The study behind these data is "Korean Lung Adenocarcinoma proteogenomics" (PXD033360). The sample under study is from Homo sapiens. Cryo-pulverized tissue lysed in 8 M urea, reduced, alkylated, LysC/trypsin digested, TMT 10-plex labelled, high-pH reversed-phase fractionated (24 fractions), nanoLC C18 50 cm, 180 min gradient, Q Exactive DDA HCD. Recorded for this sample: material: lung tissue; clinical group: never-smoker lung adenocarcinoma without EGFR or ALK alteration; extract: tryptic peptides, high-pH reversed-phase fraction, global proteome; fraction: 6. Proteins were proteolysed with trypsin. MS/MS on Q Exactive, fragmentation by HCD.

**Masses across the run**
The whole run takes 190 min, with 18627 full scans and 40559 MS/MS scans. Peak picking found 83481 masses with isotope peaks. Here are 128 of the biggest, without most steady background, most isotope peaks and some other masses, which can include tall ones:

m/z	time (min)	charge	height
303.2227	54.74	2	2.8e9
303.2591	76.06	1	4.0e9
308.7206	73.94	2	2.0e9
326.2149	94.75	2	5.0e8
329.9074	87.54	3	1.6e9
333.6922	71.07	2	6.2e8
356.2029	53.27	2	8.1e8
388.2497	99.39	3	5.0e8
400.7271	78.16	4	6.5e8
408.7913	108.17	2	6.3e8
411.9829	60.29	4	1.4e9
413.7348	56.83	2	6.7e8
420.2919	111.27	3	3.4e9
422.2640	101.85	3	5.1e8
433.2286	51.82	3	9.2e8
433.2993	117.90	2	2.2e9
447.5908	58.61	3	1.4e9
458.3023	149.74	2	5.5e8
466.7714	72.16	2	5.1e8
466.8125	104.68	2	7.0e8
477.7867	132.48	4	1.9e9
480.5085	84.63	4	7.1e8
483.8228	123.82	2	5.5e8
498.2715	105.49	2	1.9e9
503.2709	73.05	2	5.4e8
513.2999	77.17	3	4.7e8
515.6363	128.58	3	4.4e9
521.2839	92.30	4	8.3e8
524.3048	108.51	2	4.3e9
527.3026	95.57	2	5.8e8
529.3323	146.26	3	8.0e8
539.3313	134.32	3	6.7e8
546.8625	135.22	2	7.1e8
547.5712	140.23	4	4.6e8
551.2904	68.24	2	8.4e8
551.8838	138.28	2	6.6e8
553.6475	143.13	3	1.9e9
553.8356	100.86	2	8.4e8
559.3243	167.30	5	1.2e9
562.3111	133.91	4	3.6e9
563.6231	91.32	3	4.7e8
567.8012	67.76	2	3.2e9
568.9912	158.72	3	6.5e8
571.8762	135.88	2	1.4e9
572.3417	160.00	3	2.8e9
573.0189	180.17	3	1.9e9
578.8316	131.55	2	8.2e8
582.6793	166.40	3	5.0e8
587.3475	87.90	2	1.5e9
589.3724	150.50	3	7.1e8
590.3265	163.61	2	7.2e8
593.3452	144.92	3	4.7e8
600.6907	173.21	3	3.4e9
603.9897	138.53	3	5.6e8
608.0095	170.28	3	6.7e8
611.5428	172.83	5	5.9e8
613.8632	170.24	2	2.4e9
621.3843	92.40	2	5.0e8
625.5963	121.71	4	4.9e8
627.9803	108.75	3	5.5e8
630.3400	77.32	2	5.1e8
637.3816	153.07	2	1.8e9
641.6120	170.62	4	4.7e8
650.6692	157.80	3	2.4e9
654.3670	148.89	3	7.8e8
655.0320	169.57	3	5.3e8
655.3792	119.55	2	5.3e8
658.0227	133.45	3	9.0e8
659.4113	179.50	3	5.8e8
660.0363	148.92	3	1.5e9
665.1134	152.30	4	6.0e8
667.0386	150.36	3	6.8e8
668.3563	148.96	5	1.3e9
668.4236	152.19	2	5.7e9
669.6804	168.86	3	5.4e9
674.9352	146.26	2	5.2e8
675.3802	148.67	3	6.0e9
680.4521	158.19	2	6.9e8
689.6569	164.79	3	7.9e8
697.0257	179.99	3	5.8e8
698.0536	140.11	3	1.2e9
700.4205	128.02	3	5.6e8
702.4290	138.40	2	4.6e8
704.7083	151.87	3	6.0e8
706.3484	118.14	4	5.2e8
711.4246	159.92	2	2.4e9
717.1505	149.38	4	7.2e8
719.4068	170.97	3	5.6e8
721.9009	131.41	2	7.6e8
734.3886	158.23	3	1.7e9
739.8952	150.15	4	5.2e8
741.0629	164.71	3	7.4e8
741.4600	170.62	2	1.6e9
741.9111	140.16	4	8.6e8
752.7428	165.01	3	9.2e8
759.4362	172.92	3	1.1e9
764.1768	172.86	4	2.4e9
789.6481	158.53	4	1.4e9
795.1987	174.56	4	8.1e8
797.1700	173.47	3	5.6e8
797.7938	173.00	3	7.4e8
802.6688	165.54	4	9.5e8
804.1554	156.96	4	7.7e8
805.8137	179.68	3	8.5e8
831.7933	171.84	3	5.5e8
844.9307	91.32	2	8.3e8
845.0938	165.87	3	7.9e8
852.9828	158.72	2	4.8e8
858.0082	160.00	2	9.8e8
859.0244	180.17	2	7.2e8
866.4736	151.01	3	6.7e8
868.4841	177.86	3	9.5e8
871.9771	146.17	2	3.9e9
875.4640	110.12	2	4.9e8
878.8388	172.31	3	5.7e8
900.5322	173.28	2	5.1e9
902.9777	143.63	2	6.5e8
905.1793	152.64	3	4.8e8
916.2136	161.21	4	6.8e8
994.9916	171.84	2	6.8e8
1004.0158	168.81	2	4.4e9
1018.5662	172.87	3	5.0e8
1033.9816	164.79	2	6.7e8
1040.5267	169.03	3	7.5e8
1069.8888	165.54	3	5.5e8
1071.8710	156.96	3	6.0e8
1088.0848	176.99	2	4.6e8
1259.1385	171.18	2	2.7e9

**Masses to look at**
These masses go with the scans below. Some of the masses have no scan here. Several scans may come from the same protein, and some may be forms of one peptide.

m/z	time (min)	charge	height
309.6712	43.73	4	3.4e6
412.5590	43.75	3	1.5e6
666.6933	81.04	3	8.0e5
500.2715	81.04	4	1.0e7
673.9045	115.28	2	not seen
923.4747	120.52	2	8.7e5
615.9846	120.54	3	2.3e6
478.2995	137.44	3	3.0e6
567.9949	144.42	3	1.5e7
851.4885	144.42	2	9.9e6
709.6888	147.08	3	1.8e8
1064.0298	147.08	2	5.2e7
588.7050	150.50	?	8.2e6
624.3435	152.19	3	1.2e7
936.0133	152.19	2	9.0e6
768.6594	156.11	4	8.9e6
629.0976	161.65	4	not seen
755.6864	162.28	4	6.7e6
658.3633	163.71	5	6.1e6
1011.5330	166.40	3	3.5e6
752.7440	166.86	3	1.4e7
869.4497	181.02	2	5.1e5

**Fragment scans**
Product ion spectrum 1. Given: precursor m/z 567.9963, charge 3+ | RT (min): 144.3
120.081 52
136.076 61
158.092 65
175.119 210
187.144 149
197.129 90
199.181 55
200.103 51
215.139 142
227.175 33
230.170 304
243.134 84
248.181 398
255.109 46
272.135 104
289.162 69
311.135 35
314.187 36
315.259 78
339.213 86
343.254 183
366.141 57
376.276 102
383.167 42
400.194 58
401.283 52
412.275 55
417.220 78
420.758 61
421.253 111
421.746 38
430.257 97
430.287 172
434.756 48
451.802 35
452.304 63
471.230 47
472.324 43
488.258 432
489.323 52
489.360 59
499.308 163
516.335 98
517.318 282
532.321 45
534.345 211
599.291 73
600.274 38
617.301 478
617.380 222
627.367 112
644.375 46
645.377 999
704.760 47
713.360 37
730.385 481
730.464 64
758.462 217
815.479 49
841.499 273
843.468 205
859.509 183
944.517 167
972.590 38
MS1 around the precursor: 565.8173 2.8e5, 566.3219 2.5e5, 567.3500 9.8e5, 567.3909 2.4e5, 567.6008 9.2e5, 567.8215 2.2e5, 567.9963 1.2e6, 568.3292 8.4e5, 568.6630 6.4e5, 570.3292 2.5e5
Fragment assignments:
| m/z | ion |
|---|---|
| 175.119 | y1 +R |
| 289.162 | y2 +N |
| 417.220 | y3 +Q |
| 488.258 | y4 +A |
| 617.301 | y5 +E |
| 730.385 | y6 +L |
| 843.468 | y7 +L |
| 944.517 | y8 +T |
| 343.254 | b1 +(tmt)-L |
| 430.287 | b2 +S |
| 517.318 | b3 +S |
| 645.377 | b4 +Q |
| 758.462 | b5 +I |
| 859.509 | b6 +T |
| 972.590 | b7 +L |
| 158.092 | y1-NH3 |
| 272.135 | y2-NH3 |
| 400.194 | y3-NH3 |
| 471.230 | y4-NH3 |
| 599.291 | y5-H2O |
| 600.274 | y5-NH3 |
| 713.360 | y6-NH3 |
| 412.275 | b2-H2O |
| 499.308 | b3-H2O |
| 627.367 | b4-H2O |
| 841.499 | b6-H2O |
| 315.259 | a1 |
| 489.323 | a3 |
| 617.380 | a4 |
| 730.464 | a5 |
| 187.144 | int(IT-CO) |
| 197.129 | int(IT-H2O) |
| 199.181 | int(LL-CO) |
| 200.103 | int(AQ) |
| 215.139 | int(IT) |
| 227.175 | int(LL) |
| 243.134 | int(LE) |
| 230.170 | tag ion |
Call: (tmt)-LSSQITLLEAQNR - 0.99

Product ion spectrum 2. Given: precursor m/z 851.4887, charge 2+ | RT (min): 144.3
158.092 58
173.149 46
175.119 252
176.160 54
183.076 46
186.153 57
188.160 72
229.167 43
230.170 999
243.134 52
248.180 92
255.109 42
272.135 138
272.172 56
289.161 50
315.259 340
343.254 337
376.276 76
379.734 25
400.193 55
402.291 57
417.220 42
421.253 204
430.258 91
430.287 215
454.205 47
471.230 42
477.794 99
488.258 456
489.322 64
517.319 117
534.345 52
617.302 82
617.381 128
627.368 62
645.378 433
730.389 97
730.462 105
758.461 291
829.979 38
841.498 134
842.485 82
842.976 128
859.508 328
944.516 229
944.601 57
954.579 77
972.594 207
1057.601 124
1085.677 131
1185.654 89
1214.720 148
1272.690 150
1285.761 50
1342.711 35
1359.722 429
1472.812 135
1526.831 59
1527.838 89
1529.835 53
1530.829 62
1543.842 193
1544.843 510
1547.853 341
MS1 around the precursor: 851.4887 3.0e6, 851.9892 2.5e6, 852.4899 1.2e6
Same neutral mass as scan 1, at another charge and at about the same time. Recurring here: scan 1's b7, y1, y2, y3, y4, y5, y6 and y8.
Fragment assignments:
| m/z | ion |
|---|---|
| 175.119 | y1 +R |
| 289.161 | y2 +N |
| 417.220 | y3 +Q |
| 488.258 | y4 +A |
| 617.302 | y5 +E |
| 730.389 | y6 +L |
| 944.516 | y8 +TL |
| 1057.601 | y9 +I |
| 1185.654 | y10 +Q |
| 1272.690 | y11 +S |
| 1359.722 | y12 +S |
| 343.254 | b1 +(tmt)-L |
| 430.287 | b2 +S |
| 517.319 | b3 +S |
| 645.378 | b4 +Q |
| 758.461 | b5 +I |
| 859.508 | b6 +T |
| 972.594 | b7 +L |
| 1085.677 | b8 +L |
| 1214.720 | b9 +E |
| 1285.761 | b10 +A |
| 158.092 | y1-NH3 |
| 272.135 | y2-NH3 |
| 400.193 | y3-NH3 |
| 471.230 | y4-NH3 |
| 627.368 | b4-H2O |
| 841.498 | b6-H2O |
| 954.579 | b7-H2O |
| 315.259 | a1 |
| 402.291 | a2 |
| 489.322 | a3 |
| 617.381 | a4 |
| 730.462 | a5 |
| 944.601 | a7 |
| 842.485 | precursor-H2O²⁺ |
| 842.976 | precursor-NH3²⁺ |
| 243.134 | int(LE) |
| 230.170 | tag ion |
Call: (tmt)-LSSQITLLEAQNR - 0.99

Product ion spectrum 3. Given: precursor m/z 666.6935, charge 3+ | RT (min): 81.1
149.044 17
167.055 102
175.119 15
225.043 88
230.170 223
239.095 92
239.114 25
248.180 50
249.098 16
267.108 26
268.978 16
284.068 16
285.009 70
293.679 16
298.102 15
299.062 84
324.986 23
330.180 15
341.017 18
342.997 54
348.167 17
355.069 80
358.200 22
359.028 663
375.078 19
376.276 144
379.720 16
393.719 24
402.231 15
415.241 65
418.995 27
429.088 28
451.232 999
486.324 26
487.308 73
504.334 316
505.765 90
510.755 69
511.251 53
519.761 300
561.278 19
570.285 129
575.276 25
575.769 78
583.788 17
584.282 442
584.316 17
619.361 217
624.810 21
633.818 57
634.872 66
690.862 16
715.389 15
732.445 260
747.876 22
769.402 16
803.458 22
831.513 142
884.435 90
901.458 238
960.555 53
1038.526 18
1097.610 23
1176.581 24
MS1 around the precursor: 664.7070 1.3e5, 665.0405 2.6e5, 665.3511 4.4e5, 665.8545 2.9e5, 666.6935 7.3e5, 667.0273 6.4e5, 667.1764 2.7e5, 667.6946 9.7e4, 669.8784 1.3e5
Fragment assignments:
| m/z | ion |
|---|---|
| 376.276 | y1 +K(tmt) |
| 504.334 | y2 +Q |
| 619.361 | y3 +D |
| 732.445 | y4 +L |
| 831.513 | y5 +V |
| 960.555 | y6 +E |
| 1097.610 | y7 +H |
| 293.679 | b3²⁺ +(tmt)-RAE |
| 715.389 | b4 +E |
| 358.200 | b4²⁺ |
| 393.719 | b5²⁺ +A |
| 901.458 | b6 +D |
| 451.232 | b6²⁺ |
| 519.761 | b7²⁺ +H |
| 584.282 | b8²⁺ +E |
| 633.818 | b9²⁺ +V |
| 747.876 | b11²⁺ +LD |
| 486.324 | y2-H2O |
| 487.308 | y2-NH3 |
| 769.402 | b5-NH3 |
| 884.435 | b6-NH3 |
| 510.755 | b7-H2O²⁺ |
| 511.251 | b7-NH3²⁺ |
| 575.276 | b8-H2O²⁺ |
| 575.769 | b8-NH3²⁺ |
| 624.810 | b9-H2O²⁺ |
| 239.114 | int(HE-CO) |
| 249.098 | int(HE-H2O) |
| 267.108 | int(HE) |
| 230.170 | tag ion |
Call: (tmt)-RAEEADHEVLDQK(tmt) - 0.99

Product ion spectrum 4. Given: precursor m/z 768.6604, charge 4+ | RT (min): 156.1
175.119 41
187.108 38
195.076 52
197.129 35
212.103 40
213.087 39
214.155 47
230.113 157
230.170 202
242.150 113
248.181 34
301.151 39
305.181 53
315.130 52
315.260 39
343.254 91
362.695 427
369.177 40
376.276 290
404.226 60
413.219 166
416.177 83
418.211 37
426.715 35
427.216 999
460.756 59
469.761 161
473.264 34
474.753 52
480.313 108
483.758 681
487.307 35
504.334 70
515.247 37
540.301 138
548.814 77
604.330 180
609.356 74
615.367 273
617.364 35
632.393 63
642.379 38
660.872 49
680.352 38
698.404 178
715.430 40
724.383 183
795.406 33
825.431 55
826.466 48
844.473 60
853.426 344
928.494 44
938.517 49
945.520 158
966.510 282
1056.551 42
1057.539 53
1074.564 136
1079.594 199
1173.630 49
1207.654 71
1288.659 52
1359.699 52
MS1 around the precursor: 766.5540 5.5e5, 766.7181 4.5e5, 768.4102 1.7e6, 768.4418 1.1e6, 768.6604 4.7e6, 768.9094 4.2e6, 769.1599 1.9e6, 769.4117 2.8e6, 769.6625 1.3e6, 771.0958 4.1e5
Fragment assignments:
| m/z | ion |
|---|---|
| 376.276 | y1 +K(tmt) |
| 504.334 | y2 +Q |
| 632.393 | y3 +Q |
| 343.254 | b1 +(tmt)-L |
| 480.313 | b2 +H |
| 609.356 | b3 +E |
| 305.181 | b3²⁺ |
| 724.383 | b4 +D |
| 362.695 | b4²⁺ |
| 853.426 | b5 +E |
| 427.216 | b5²⁺ |
| 966.510 | b6 +L |
| 483.758 | b6²⁺ |
| 1079.594 | b7 +L |
| 540.301 | b7²⁺ |
| 1207.654 | b8 +Q |
| 604.330 | b8²⁺ |
| 660.872 | b9²⁺ +L |
| 487.307 | y2-NH3 |
| 615.367 | y3-NH3 |
| 715.430 | y4-CH4SO |
| 844.473 | y5-CH4SO |
| 945.520 | y6-CH4SO |
| 1074.564 | y7-CH4SO |
| 1173.630 | y8-CH4SO |
| 1288.659 | y9-CH4SO |
| 1359.699 | y10-CH4SO |
| 418.211 | b5-H2O²⁺ |
| 474.753 | b6-H2O²⁺ |
| 315.260 | a1 |
| 825.431 | a5 |
| 938.517 | a6 |
| 212.103 | int(TQ-H2O) |
| 214.155 | int(LQ-CO) |
| 230.113 | int(TQ) |
| 242.150 | int(LQ) |
| 301.151 | int(TQA) |
| 315.130 | int(QAD) |
| 416.177 | int(TQAD) |
| 230.170 | tag ion |
Call: (tmt)-LHEDELLQLVTQADVETEM(ox)QQK(tmt) - 0.90

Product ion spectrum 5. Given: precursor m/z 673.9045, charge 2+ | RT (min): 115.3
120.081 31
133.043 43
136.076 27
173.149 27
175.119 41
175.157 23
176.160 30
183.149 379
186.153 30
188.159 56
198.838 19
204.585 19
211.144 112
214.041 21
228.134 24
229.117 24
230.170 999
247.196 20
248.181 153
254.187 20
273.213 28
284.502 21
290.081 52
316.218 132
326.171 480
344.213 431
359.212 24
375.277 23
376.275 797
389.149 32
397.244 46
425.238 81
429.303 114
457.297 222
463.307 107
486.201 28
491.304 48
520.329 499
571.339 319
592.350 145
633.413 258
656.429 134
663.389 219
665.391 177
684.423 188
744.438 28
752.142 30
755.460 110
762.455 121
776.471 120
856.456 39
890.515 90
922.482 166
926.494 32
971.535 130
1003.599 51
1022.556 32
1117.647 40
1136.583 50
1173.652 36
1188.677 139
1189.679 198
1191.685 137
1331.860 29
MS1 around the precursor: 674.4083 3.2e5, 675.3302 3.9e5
Fragment assignments:
| m/z | ion |
|---|---|
| 376.275 | y1 +K(tmt) |
| 491.304 | y2 +D |
| 592.350 | y3 +T |
| 663.389 | y4 +A |
| 776.471 | y5 +L |
| 890.515 | y6 +N |
| 1003.599 | y7 +L |
| 344.213 | b1 +(tmt)-N |
| 457.297 | b2 +L |
| 571.339 | b3 +N |
| 684.423 | b4 +L |
| 755.460 | b5 +A |
| 971.535 | b7 +TD |
| 316.218 | a1 |
| 429.303 | a2 |
| 656.429 | a4 |
| 665.391 | precursor-NH3²⁺ |
| 230.170 | tag ion |
Call: (tmt)-NLNLATDK(tmt) - 0.99

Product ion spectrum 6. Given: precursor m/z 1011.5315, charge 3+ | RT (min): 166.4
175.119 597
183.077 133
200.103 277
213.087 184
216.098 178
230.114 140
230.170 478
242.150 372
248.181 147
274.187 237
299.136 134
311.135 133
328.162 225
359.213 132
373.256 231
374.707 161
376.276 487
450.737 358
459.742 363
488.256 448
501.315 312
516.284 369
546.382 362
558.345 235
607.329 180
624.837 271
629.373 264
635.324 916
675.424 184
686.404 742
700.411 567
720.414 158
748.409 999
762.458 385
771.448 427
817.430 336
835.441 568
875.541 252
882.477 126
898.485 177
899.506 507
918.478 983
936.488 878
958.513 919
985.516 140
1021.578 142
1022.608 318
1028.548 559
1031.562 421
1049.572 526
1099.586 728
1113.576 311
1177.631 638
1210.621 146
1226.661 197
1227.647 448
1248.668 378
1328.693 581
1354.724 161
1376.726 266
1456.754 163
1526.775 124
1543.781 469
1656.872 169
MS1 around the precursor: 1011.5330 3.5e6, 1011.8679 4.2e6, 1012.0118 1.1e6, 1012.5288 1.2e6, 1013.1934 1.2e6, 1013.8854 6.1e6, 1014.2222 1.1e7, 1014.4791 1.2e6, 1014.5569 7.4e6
Fragment assignments:
| m/z | ion |
|---|---|
| 175.119 | y1 +R |
| 274.187 | y2 +V |
| 373.256 | y3 +V |
| 501.315 | y4 +Q |
| 629.373 | y5 +Q |
| 700.411 | y6 +A |
| 771.448 | y7 +A |
| 899.506 | y8 +Q |
| 1028.548 | y9 +E |
| 1099.586 | y10 +A |
| 1227.647 | y11 +Q |
| 1328.693 | y12 +T |
| 1456.754 | y13 +Q |
| 1543.781 | y14 +S |
| 1656.872 | y15 +L |
| 359.213 | b1 +(tmt)-E |
| 488.256 | b2 +E |
| 635.324 | b3 +F |
| 748.409 | b4 +I |
| 835.441 | b5 +S |
| 936.488 | b6 +T |
| 1049.572 | b7 +L |
| 1177.631 | b8 +Q |
| 1248.668 | b9 +A |
| 1376.726 | b10 +Q |
| 882.477 | y8-NH3 |
| 1210.621 | y11-NH3 |
| 817.430 | b5-H2O |
| 918.478 | b6-H2O |
| 1031.562 | b7-H2O |
| 607.329 | a3 |
| 720.414 | a4 |
| 1021.578 | a7 |
| 200.103 | int(QA) |
| 216.098 | int(SQ) |
| 230.114 | int(QT) |
| 242.150 | int(LQ) |
| 328.162 | int(QAQ) |
| 230.170 | tag ion |
Call: (tmt)-EEFISTLQAQLSQTQAEQAAQQVVR - 0.99

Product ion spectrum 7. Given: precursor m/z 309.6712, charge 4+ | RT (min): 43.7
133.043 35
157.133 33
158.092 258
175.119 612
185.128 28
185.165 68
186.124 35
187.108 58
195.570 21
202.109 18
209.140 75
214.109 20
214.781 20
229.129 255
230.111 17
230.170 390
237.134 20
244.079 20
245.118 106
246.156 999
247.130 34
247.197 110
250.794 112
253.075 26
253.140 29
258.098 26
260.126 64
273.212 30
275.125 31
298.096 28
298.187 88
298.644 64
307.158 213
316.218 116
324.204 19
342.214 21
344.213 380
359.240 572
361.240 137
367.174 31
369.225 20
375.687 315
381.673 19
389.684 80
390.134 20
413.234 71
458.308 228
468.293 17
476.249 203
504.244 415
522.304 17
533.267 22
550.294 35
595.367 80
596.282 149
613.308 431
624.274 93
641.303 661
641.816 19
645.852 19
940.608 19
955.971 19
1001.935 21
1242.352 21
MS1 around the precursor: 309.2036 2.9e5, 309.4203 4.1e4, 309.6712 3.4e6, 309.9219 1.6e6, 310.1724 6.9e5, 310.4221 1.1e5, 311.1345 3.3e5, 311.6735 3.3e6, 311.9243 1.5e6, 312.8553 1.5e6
Fragment assignments:
| m/z | ion |
|---|---|
| 175.119 | y1 +R |
| 246.156 | y2 +A |
| 359.240 | y3 +I |
| 458.308 | y4 +V |
| 595.367 | y5 +H |
| 298.187 | y5²⁺ |
| 344.213 | b1 +(tmt)-N |
| 504.244 | b2 +C(cam) |
| 641.303 | b3 +H |
| 389.684 | b4²⁺ +H |
| 260.126 | b4³⁺ |
| 158.092 | y1-NH3 |
| 229.129 | y2-NH3 |
| 342.214 | y3-NH3 |
| 624.274 | b3-NH3 |
| 316.218 | a1 |
| 476.249 | a2 |
| 613.308 | a3 |
| 157.133 | int(IA-CO) |
| 185.128 | int(IA) |
| 209.140 | int(HV-CO) |
| 237.134 | int(HV) |
| 247.130 | int(HH-CO) |
| 275.125 | int(HH) |
| 298.096 | int(C(cam)H) |
| 133.043 | Imm-C(cam) |
| 230.170 | tag ion |
Call: (tmt)-NC(cam)HHVIAR - 0.99

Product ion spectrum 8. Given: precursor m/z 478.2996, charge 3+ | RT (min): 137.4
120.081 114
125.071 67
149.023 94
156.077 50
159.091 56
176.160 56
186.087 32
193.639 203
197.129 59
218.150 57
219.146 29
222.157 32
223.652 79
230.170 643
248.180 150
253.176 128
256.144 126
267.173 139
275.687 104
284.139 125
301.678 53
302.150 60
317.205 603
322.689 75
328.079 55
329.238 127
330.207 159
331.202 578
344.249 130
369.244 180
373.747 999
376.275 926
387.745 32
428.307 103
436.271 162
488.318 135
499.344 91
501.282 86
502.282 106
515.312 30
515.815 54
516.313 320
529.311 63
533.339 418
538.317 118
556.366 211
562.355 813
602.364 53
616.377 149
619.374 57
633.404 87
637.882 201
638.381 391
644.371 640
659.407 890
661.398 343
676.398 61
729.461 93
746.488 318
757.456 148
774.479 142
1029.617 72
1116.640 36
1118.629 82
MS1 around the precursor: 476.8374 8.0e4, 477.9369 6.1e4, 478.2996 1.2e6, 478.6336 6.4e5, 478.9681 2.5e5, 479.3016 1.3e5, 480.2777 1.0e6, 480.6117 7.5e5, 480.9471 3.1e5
Fragment assignments:
| m/z | ion |
|---|---|
| 376.275 | y1 +K(tmt) |
| 562.355 | y2 +W |
| 659.407 | y3 +P |
| 330.207 | y3²⁺ |
| 193.639 | b1²⁺ +(tmt)-R |
| 533.339 | b2 +F |
| 267.173 | b2²⁺ |
| 661.398 | b3 +Q |
| 331.202 | b3²⁺ |
| 774.479 | b4 +I |
| 387.745 | b4²⁺ |
| 436.271 | b5²⁺ +P |
| 529.311 | b6²⁺ +W |
| 516.313 | b2-NH3 |
| 644.371 | b3-NH3 |
| 322.689 | b3-NH3²⁺ |
| 757.456 | b4-NH3 |
| 633.404 | a3 |
| 746.488 | a4 |
| 256.144 | int(PW-CO) |
| 284.139 | int(PW) |
| 120.081 | Imm-F |
| 159.091 | Imm-W |
| 230.170 | tag ion |
Call: (tmt)-RFQIPWK(tmt) - 0.99

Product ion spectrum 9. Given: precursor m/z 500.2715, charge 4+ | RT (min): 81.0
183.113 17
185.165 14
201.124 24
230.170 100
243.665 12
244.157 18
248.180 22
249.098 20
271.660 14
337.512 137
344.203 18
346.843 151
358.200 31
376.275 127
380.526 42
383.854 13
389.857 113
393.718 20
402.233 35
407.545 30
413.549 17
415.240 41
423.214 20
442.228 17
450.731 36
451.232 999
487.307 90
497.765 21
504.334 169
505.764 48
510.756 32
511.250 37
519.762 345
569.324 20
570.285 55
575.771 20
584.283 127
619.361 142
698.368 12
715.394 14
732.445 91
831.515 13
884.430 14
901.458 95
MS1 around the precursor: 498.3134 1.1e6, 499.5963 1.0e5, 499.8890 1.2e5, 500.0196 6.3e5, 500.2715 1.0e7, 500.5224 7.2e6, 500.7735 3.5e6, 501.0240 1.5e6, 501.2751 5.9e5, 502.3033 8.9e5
Same neutral mass as scan 3, in a different charge state and at about the same time. Recurring here: that scan's b6²⁺, b7²⁺, b8²⁺, y1, y2, y3, y4 and y5.
Fragment assignments:
| m/z | ion |
|---|---|
| 376.275 | y1 +K(tmt) |
| 504.334 | y2 +Q |
| 619.361 | y3 +D |
| 732.445 | y4 +L |
| 831.515 | y5 +V |
| 715.394 | b4 |
| 358.200 | b4²⁺ |
| 393.718 | b5²⁺ +A |
| 901.458 | b6 +D |
| 451.232 | b6²⁺ |
| 519.762 | b7²⁺ +H |
| 346.843 | b7³⁺ |
| 584.283 | b8²⁺ +E |
| 389.857 | b8³⁺ |
| 487.307 | y2-NH3 |
| 244.157 | y2-NH3²⁺ |
| 569.324 | b3-NH3 |
| 698.368 | b4-NH3 |
| 884.430 | b6-NH3 |
| 442.228 | b6-H2O²⁺ |
| 510.756 | b7-H2O²⁺ |
| 511.250 | b7-NH3²⁺ |
| 575.771 | b8-NH3²⁺ |
| 230.170 | tag ion |
Call: (tmt)-RAEEADHEVLDQK(tmt) - 0.99

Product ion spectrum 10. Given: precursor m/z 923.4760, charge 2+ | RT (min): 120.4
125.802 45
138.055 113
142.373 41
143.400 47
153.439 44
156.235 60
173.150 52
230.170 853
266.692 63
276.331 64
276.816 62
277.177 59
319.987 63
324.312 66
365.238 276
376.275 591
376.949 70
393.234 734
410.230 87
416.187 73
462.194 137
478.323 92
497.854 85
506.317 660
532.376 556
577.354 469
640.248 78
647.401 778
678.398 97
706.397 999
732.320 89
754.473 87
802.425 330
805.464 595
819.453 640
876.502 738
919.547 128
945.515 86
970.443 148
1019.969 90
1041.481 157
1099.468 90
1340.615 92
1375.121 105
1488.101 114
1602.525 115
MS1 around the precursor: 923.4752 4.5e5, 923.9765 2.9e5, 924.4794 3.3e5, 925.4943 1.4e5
Fragment assignments:
| m/z | ion |
|---|---|
| 376.275 | y1 +K(tmt) |
| 532.376 | y2 +R |
| 647.401 | y3 +D |
| 819.453 | y5 +GD |
| 970.443 | y6 +C(triox) |
| 1041.481 | y7 +A |
| 393.234 | b1 +(tmt)-Y |
| 506.317 | b2 +L |
| 577.354 | b3 +A |
| 706.397 | b4 +E |
| 805.464 | b5 +V |
| 876.502 | b6 +A |
| 802.425 | y5-NH3 |
| 365.238 | a1 |
| 478.323 | a2 |
| 678.398 | a4 |
| 230.170 | tag ion |
Call: (tmt)-YLAEVAC(triox)GDDRK(tmt) - 0.90

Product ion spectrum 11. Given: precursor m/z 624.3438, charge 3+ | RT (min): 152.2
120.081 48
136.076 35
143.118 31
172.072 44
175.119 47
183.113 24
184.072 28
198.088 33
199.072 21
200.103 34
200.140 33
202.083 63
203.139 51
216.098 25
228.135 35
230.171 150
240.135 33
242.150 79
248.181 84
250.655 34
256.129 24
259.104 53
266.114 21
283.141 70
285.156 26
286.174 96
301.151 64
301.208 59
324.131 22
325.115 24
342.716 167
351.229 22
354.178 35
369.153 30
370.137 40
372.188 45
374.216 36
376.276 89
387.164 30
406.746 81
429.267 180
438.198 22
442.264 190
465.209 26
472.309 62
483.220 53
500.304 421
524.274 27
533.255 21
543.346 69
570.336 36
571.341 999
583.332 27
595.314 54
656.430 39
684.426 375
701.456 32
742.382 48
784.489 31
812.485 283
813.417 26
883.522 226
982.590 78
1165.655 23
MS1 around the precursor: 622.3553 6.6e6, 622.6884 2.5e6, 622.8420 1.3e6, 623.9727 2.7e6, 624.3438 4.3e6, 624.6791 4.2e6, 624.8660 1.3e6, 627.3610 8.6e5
Fragment assignments:
| m/z | ion |
|---|---|
| 203.139 | y2 +LA |
| 301.208 | b1 +(tmt)-A |
| 429.267 | b2 +Q |
| 500.304 | b3 +A |
| 571.341 | b4 +A |
| 684.426 | b5 +L |
| 812.485 | b6 +Q |
| 883.522 | b7 +A |
| 982.590 | b8 +V |
| 1165.655 | b10-H2O |
| 472.309 | a3 |
| 543.346 | a4 |
| 656.430 | a5 |
| 784.489 | a6 |
| 172.072 | int(GN) |
| 184.072 | int(NS-H2O) |
| 198.088 | int(QS-H2O) |
| 200.103 | int(QA) |
| 200.140 | int(VQ-CO) |
| 202.083 | int(NS) |
| 216.098 | int(QS) |
| 228.135 | int(VQ) |
| 242.150 | int(LQ) |
| 259.104 | int(SGN) |
| 283.141 | int(VNS-H2O) |
| 285.156 | int(AVN) |
| 301.151 | int(VNS) |
| 372.188 | int(AVNS) |
| 387.164 | int(QSGN) |
| 230.171 | tag ion |
Call: (tmt)-AQAALQAVNSVQSGNLA - 0.99

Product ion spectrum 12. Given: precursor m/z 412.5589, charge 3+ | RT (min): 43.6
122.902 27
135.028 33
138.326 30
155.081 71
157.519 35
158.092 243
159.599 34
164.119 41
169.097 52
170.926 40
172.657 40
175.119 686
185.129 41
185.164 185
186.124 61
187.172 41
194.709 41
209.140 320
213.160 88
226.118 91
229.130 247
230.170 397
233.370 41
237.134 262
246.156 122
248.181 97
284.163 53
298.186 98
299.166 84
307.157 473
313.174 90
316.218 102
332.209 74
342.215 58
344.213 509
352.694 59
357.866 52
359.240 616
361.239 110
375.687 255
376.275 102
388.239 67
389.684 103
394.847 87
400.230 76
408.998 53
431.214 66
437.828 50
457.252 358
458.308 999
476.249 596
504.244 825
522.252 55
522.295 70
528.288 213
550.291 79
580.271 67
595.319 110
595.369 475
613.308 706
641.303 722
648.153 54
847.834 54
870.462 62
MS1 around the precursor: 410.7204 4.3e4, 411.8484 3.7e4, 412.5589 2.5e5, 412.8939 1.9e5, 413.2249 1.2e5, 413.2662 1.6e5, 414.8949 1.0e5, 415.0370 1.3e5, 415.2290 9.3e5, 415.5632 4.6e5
Same neutral mass as scan 7, in a different charge state and at about the same time. Recurring here: that scan's b3, b4²⁺, y1, y2, y3, y4, y5 and y5²⁺.
Fragment assignments:
| m/z | ion |
|---|---|
| 175.119 | y1 +R |
| 246.156 | y2 +A |
| 359.240 | y3 +I |
| 458.308 | y4 +V |
| 595.369 | y5 +H |
| 298.186 | y5²⁺ |
| 344.213 | b1 +(tmt)-N |
| 504.244 | b2 +C(cam) |
| 641.303 | b3 +H |
| 389.684 | b4²⁺ +H |
| 158.092 | y1-NH3 |
| 229.130 | y2-NH3 |
| 342.215 | y3-NH3 |
| 316.218 | a1 |
| 476.249 | a2 |
| 613.308 | a3 |
| 185.129 | int(IA) |
| 185.164 | int(VI-CO) |
| 209.140 | int(HV-CO) |
| 213.160 | int(VI) |
| 237.134 | int(HV) |
| 230.170 | tag ion |
Call: (tmt)-NC(cam)HHVIAR - 0.99

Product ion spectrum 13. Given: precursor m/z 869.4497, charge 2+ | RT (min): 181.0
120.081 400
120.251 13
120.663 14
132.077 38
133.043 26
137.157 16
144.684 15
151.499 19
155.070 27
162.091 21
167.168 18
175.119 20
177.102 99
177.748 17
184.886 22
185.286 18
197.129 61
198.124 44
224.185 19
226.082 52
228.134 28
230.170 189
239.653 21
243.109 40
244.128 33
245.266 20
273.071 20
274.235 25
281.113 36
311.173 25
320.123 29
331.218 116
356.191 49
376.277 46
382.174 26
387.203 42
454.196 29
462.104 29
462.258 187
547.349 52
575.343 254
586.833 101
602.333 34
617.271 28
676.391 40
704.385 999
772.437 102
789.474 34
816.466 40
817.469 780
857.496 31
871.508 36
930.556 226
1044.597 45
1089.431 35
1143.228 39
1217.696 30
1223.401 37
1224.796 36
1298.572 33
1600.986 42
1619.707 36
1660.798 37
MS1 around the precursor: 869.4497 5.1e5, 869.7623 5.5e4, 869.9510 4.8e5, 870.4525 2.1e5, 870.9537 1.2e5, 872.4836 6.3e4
Fragment assignments:
| m/z | ion |
|---|---|
| 281.113 | y2 +FD |
| 331.218 | b1 +(tmt)-T |
| 462.258 | b2 +M |
| 575.343 | b3 +L |
| 704.385 | b4 +E |
| 817.469 | b5 +L |
| 930.556 | b6 +L |
| 1044.597 | b7 +N |
| 320.123 | y3-H2O |
| 547.349 | a3 |
| 676.391 | a4 |
| 789.474 | a5 |
| 228.134 | int(LN) |
| 243.109 | int(NQ) |
| 356.191 | int(LNQ) |
| 120.081 | Imm-F |
| 230.170 | tag ion |
Call: (tmt)-TMLELLNQLDGFD - 0.65; alternatively (tmt)-TMLELINQLDGFD - 0.35
The I/L forms fit the peaks equally well.

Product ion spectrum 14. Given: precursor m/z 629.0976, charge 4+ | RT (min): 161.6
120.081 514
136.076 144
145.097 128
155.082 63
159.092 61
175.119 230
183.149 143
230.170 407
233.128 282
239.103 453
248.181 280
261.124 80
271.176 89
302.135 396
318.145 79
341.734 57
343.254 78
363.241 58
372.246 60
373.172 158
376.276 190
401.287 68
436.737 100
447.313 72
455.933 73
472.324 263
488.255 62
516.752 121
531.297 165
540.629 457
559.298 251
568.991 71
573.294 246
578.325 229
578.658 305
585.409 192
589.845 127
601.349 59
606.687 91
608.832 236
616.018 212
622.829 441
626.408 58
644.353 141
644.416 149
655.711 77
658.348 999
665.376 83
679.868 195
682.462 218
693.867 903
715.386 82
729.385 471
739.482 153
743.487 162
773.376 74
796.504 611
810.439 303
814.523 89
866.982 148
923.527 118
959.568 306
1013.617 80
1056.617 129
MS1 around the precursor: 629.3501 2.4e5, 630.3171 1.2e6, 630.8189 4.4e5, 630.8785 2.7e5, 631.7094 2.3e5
Fragment assignments:
| m/z | ion |
|---|---|
| 175.119 | y1 +R |
| 401.287 | y3 +LL |
| 472.324 | y4 +A |
| 585.409 | y5 +I |
| 682.462 | y6 +P |
| 341.734 | y6²⁺ |
| 739.482 | y7 +G |
| 796.504 | y8 +G |
| 959.568 | y9 +Y |
| 1056.617 | y10 +P |
| 488.255 | b2 +(tmt)-EE |
| 436.737 | b5²⁺ +LRD |
| 516.752 | b6²⁺ +C(cam) |
| 573.294 | b7²⁺ +L |
| 622.829 | b8²⁺ +V |
| 658.348 | b9²⁺ +A |
| 693.867 | b10²⁺ +A |
| 729.385 | b11²⁺ +A |
| 271.176 | y2-NH3 |
| 155.082 | int(GP) |
| 233.128 | int(PY-CO) |
| 261.124 | int(PY) |
| 318.145 | int(PYG) |
| 136.076 | Imm-Y |
| 230.170 | tag ion |
Call: (tmt)-EELRDC(cam)LVAAAPYGGPIALLR - 0.99

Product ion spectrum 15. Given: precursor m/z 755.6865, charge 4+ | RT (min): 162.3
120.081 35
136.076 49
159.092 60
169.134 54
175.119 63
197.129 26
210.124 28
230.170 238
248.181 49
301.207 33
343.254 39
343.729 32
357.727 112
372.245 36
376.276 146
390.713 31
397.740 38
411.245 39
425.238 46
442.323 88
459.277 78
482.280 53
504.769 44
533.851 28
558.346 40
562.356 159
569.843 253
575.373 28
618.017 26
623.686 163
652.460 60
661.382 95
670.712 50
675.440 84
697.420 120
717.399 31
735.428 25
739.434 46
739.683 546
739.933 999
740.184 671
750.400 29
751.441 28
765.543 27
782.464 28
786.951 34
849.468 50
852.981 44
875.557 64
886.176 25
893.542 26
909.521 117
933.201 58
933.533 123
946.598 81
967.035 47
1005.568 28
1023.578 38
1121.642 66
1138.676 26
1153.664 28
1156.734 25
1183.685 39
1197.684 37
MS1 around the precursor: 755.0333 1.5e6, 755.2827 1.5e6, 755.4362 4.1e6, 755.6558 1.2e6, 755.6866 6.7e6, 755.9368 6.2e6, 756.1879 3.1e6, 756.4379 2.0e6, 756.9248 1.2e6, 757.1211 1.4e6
Fragment assignments:
| m/z | ion |
|---|---|
| 376.276 | y1 +K(tmt) |
| 562.356 | y2 +W |
| 675.440 | y3 +L |
| 875.557 | y5 +SL |
| 946.598 | y6 +A |
| 1156.734 | y8 +PL |
| 301.207 | b1 +(tmt)-A |
| 372.245 | b2 +A |
| 459.277 | b3 +S |
| 558.346 | b4 +V |
| 357.727 | b5²⁺ +R |
| 1138.676 | b9 |
| 569.843 | b9²⁺ |
| 786.951 | b13²⁺ |
| 697.420 | b5-NH3 |
| 397.740 | b6-NH3²⁺ |
| 893.542 | b7-NH3 |
| 739.683 | precursor-CH4SO⁴⁺ |
| 425.238 | int(PVLD) |
| 136.076 | Imm-Y |
| 159.092 | Imm-W |
| 230.170 | tag ion |
| 739.933 | precursor-CH4SO⁴⁺+i |
| 740.184 | precursor-CH4SO⁴⁺+2i |
Call: (tmt)-AASVRPVLDIYSASGM(ox)PLASLLWK(tmt) - 0.90

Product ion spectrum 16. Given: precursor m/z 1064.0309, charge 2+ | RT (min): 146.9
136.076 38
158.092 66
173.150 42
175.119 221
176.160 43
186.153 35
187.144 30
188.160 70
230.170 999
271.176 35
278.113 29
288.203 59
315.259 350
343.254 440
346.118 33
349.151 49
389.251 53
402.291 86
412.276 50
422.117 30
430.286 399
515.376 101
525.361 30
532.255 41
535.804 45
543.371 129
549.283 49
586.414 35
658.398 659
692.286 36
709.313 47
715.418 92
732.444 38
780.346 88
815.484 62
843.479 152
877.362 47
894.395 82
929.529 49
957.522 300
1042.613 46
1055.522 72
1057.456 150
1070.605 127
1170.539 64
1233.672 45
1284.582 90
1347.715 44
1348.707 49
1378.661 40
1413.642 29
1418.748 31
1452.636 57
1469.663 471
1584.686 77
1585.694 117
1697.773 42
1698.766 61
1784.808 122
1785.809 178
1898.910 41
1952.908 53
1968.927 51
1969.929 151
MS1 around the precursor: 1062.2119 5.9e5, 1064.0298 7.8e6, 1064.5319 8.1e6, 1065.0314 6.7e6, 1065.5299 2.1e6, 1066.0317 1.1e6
Fragment assignments:
| m/z | ion |
|---|---|
| 175.119 | y1 +R |
| 288.203 | y2 +L |
| 389.251 | y3 +T |
| 549.283 | y4 +C(cam) |
| 709.313 | y5 +C(cam) |
| 780.346 | y6 +A |
| 894.395 | y7 +N |
| 1057.456 | y8 +Y |
| 1170.539 | y9 +I |
| 1284.582 | y10 +N |
| 1469.663 | y12 +GQ |
| 1584.686 | y13 +D |
| 1697.773 | y14 +L |
| 1784.808 | y15 +S |
| 343.254 | b1 +(tmt)-L |
| 430.286 | b2 +S |
| 543.371 | b3 +L |
| 658.398 | b4 +D |
| 715.418 | b5 +G |
| 843.479 | b6 +Q |
| 957.522 | b7 +N |
| 1070.605 | b8 +I |
| 1233.672 | b9 +Y |
| 1347.715 | b10 +N |
| 1418.748 | b11 +A |
| 158.092 | y1-NH3 |
| 271.176 | y2-NH3 |
| 532.255 | y4-NH3 |
| 692.286 | y5-NH3 |
| 877.362 | y7-NH3 |
| 1452.636 | y12-NH3 |
| 412.276 | b2-H2O |
| 525.361 | b3-H2O |
| 315.259 | a1 |
| 402.291 | a2 |
| 515.376 | a3 |
| 815.484 | a6 |
| 929.529 | a7 |
| 1042.613 | a8 |
| 1055.522 | precursor-NH3²⁺ |
| 278.113 | int(YN) |
| 346.118 | int(NAC(cam)) |
| 349.151 | int(YNA) |
| 422.117 | int(C(cam)C(cam)T) |
| 136.076 | Imm-Y |
| 230.170 | tag ion |
| 1348.707 | b10+i |
| 1585.694 | y13+i |
| 1698.766 | y14+i |
| 1785.809 | y15+i |
Call: (tmt)-LSLDGQNIYNAC(cam)C(cam)TLR - 0.99

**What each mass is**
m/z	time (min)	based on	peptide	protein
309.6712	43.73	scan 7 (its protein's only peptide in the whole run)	(tmt)-NC(cam)HHVIAR	CHURC1 (rests on one peptide)
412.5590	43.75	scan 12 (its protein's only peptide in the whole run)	(tmt)-NC(cam)HHVIAR	CHURC1 (rests on one peptide)
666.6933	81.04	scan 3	(tmt)-RAEEADHEVLDQK(tmt)	GOLGB1
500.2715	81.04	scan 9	(tmt)-RAEEADHEVLDQK(tmt)	GOLGB1
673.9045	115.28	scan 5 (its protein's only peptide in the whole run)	(tmt)-NLNLATDK(tmt)	JAK2 (rests on one peptide)
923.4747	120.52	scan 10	(tmt)-YLAEVAC(triox)GDDRK(tmt)	YWHAQ
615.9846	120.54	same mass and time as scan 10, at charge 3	(tmt)-YLAEVAC(triox)GDDRK(tmt)	YWHAQ
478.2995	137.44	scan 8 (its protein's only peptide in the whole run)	(tmt)-RFQIPWK(tmt)	IRF6 (rests on one peptide)
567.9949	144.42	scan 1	(tmt)-LSSQITLLEAQNR	GOLGB1
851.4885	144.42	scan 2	(tmt)-LSSQITLLEAQNR	GOLGB1
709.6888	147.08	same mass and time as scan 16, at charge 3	(tmt)-LSLDGQNIYNAC(cam)C(cam)TLR	PTBP1
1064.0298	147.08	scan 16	(tmt)-LSLDGQNIYNAC(cam)C(cam)TLR	PTBP1
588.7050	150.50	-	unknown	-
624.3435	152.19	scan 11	(tmt)-AQAALQAVNSVQSGNLA	PTBP1
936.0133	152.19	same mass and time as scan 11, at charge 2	(tmt)-AQAALQAVNSVQSGNLA	PTBP1
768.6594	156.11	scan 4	(tmt)-LHEDELLQLVTQADVETEM(ox)QQK(tmt)	GOLGB1
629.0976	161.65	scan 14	(tmt)-EELRDC(cam)LVAAAPYGGPIALLR	VPS16
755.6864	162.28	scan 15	(tmt)-AASVRPVLDIYSASGM(ox)PLASLLWK(tmt)	VPS16
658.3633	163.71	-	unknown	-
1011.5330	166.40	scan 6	(tmt)-EEFISTLQAQLSQTQAEQAAQQVVR	GOLGB1
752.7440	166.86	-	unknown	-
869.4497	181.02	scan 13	(tmt)-TMLELLNQLDGFD (I or L uncertain)	PSMC2 (or a close relative)

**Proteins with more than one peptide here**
- Scans 1, 2, 3, 4, 6 and 9: 4 peptides of Golgin subfamily B member 1 (GOLGB1, Q14789). These scans cover residues 196-220, 232-253, 504-516 and 584-596 of its 3259 residues.
- Scans 11 and 16: 2 peptides of Polypyrimidine tract-binding protein 1 (PTBP1, P26599). These scans cover residues 147-163 and 239-254 of its 557 residues.
- Scans 14 and 15: 2 peptides of Vacuolar protein sorting-associated protein 16 homolog (VPS16, Q9H269). These scans cover residues 31-51 and 59-82 of its 839 residues.